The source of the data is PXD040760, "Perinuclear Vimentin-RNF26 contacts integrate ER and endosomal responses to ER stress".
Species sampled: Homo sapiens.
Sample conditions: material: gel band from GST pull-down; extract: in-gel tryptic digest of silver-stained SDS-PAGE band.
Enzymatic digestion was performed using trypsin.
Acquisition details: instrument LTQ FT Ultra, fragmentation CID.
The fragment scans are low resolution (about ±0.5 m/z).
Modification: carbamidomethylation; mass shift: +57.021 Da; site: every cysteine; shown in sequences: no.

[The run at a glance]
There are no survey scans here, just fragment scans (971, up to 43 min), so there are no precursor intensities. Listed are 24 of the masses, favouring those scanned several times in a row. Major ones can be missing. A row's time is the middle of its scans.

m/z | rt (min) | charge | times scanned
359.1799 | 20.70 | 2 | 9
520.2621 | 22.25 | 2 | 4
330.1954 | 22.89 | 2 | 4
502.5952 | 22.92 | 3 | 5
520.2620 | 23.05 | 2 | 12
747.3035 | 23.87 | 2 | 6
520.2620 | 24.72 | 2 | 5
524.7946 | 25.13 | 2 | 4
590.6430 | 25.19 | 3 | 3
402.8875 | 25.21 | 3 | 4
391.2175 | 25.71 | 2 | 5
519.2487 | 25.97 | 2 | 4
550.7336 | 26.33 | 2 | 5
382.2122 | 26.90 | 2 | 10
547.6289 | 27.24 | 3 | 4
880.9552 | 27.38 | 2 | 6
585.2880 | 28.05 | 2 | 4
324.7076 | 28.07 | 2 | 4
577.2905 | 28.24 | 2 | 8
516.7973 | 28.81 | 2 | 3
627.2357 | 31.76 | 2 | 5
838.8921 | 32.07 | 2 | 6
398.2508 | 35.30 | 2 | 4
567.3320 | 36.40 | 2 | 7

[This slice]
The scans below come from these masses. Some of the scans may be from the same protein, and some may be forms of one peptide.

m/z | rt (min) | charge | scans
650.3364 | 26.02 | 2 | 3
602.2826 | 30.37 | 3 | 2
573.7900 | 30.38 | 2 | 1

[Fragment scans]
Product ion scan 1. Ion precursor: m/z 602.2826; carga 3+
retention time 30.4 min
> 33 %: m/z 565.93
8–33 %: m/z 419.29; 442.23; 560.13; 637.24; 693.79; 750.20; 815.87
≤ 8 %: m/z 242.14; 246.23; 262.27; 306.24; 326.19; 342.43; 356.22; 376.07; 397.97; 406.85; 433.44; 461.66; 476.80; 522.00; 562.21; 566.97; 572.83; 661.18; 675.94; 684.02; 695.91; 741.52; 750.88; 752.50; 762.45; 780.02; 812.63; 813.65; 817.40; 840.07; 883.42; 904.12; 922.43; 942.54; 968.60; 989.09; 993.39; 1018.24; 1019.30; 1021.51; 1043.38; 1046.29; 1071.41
Ranked matches: {"HLCLCQACTEILMR": "secure"}
Assignments: 306.24 y2 +MR; 419.29 y3 +L; 762.45 y6 +TEI; 922.43 y7 +C; 461.66 y7^2; 406.85 b6^2; 883.42 b7 +A; 442.23 b7^2; 1043.38 b8 +C; 572.83 b9^2 +T; 637.24 b10^2 +E; 693.79 b11^2 +I; 750.20 b12^2 +L; 815.87 b13^2 +M; 741.52 b12-18^2

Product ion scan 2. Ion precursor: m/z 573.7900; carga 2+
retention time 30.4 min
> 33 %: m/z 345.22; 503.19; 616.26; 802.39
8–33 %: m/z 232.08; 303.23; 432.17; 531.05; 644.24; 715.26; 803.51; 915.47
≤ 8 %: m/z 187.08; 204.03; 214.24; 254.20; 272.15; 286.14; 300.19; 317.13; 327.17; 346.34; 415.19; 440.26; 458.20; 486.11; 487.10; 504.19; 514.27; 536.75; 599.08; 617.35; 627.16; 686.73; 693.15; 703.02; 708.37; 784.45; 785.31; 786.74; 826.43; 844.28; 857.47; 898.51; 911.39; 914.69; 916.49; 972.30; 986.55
Ranked matches: {"CAIWLAEQR": "secure"}
Assignments: 303.23 y2 +QR; 432.17 y3 +E; 503.19 y4 +A; 616.26 y5 +L; 802.39 y6 +W; 915.47 y7 +I; 458.20 y7^2; 232.08 b2 +CA; 345.22 b3 +I; 531.05 b4 +W; 644.24 b5 +L; 715.26 b6 +A; 844.28 b7 +E; 972.30 b8 +Q; 486.11 y4-17; 785.31 y6-17; 898.51 y7-17; 826.43 b7-18; 204.03 a2; 317.13 a3; 504.19 y4 iso1; 617.35 y5 iso1; 803.51 y6 iso1; 916.49 y7 iso1

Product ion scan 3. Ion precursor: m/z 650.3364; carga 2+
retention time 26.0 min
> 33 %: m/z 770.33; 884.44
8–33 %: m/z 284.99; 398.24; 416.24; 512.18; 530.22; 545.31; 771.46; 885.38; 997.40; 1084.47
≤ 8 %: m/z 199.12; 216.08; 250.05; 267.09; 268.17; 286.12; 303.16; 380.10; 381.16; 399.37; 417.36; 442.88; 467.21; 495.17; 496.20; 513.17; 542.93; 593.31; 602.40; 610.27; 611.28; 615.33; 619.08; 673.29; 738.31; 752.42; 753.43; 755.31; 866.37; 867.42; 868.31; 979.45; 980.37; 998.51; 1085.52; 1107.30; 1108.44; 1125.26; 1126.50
Ranked matches: {"NTSLNPQELQR": "secure"}
Assignments: 545.31 y4; 770.33 y6 +PQ; 884.44 y7 +N; 442.88 y7^2; 1084.47 y9 +SL; 542.93 y9^2; 593.31 y10^2 +T; 216.08 b2 +NT; 530.22 b5 +SLN; 755.31 b7 +PQ; 752.42 y6-18; 753.43 y6-17; 284.99 b3-18; 512.18 b5-18; 610.27 b6-17; 738.31 b7-17; 398.24 y3-18 or b4-18; 416.24 y3 or b4; 997.40 b9 or y8; 771.46 y6 iso1; 885.38 y7 iso1; 1085.52 y9 iso1

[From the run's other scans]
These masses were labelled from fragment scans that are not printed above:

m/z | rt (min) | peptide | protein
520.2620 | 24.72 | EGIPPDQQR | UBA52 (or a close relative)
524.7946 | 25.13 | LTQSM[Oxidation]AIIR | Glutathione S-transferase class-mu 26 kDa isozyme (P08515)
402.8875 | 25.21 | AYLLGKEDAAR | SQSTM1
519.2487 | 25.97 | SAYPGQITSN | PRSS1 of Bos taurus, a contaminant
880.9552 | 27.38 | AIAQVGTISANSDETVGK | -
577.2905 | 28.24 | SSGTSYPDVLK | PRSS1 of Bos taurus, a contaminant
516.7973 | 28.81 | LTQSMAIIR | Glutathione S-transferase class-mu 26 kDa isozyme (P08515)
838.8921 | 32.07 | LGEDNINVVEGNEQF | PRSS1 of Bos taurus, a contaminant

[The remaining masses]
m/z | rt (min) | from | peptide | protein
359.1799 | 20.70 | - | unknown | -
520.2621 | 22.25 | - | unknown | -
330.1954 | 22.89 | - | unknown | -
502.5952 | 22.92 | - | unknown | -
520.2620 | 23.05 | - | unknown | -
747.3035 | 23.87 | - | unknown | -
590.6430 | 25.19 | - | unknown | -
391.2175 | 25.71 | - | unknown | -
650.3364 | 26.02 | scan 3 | NTSLNPQELQR | RBCK1
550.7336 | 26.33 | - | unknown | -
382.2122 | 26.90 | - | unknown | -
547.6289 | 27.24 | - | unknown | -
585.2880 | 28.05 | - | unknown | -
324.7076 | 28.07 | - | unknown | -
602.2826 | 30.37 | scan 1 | HLCLCQACTEILMR | RNF26
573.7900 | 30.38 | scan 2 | CAIWLAEQR | RBCK1
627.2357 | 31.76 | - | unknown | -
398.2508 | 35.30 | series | probably an ethoxylated polymer, in a series 44.026 Da apart in neutral mass | -
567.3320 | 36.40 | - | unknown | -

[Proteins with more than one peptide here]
- Scans 2 and 3: 2 peptides of RanBP-type and C3HC4-type zinc finger-containing protein 1 (RBCK1, Q9BYM8). These scans cover residues 30-38 and 135-145 of its 510 residues.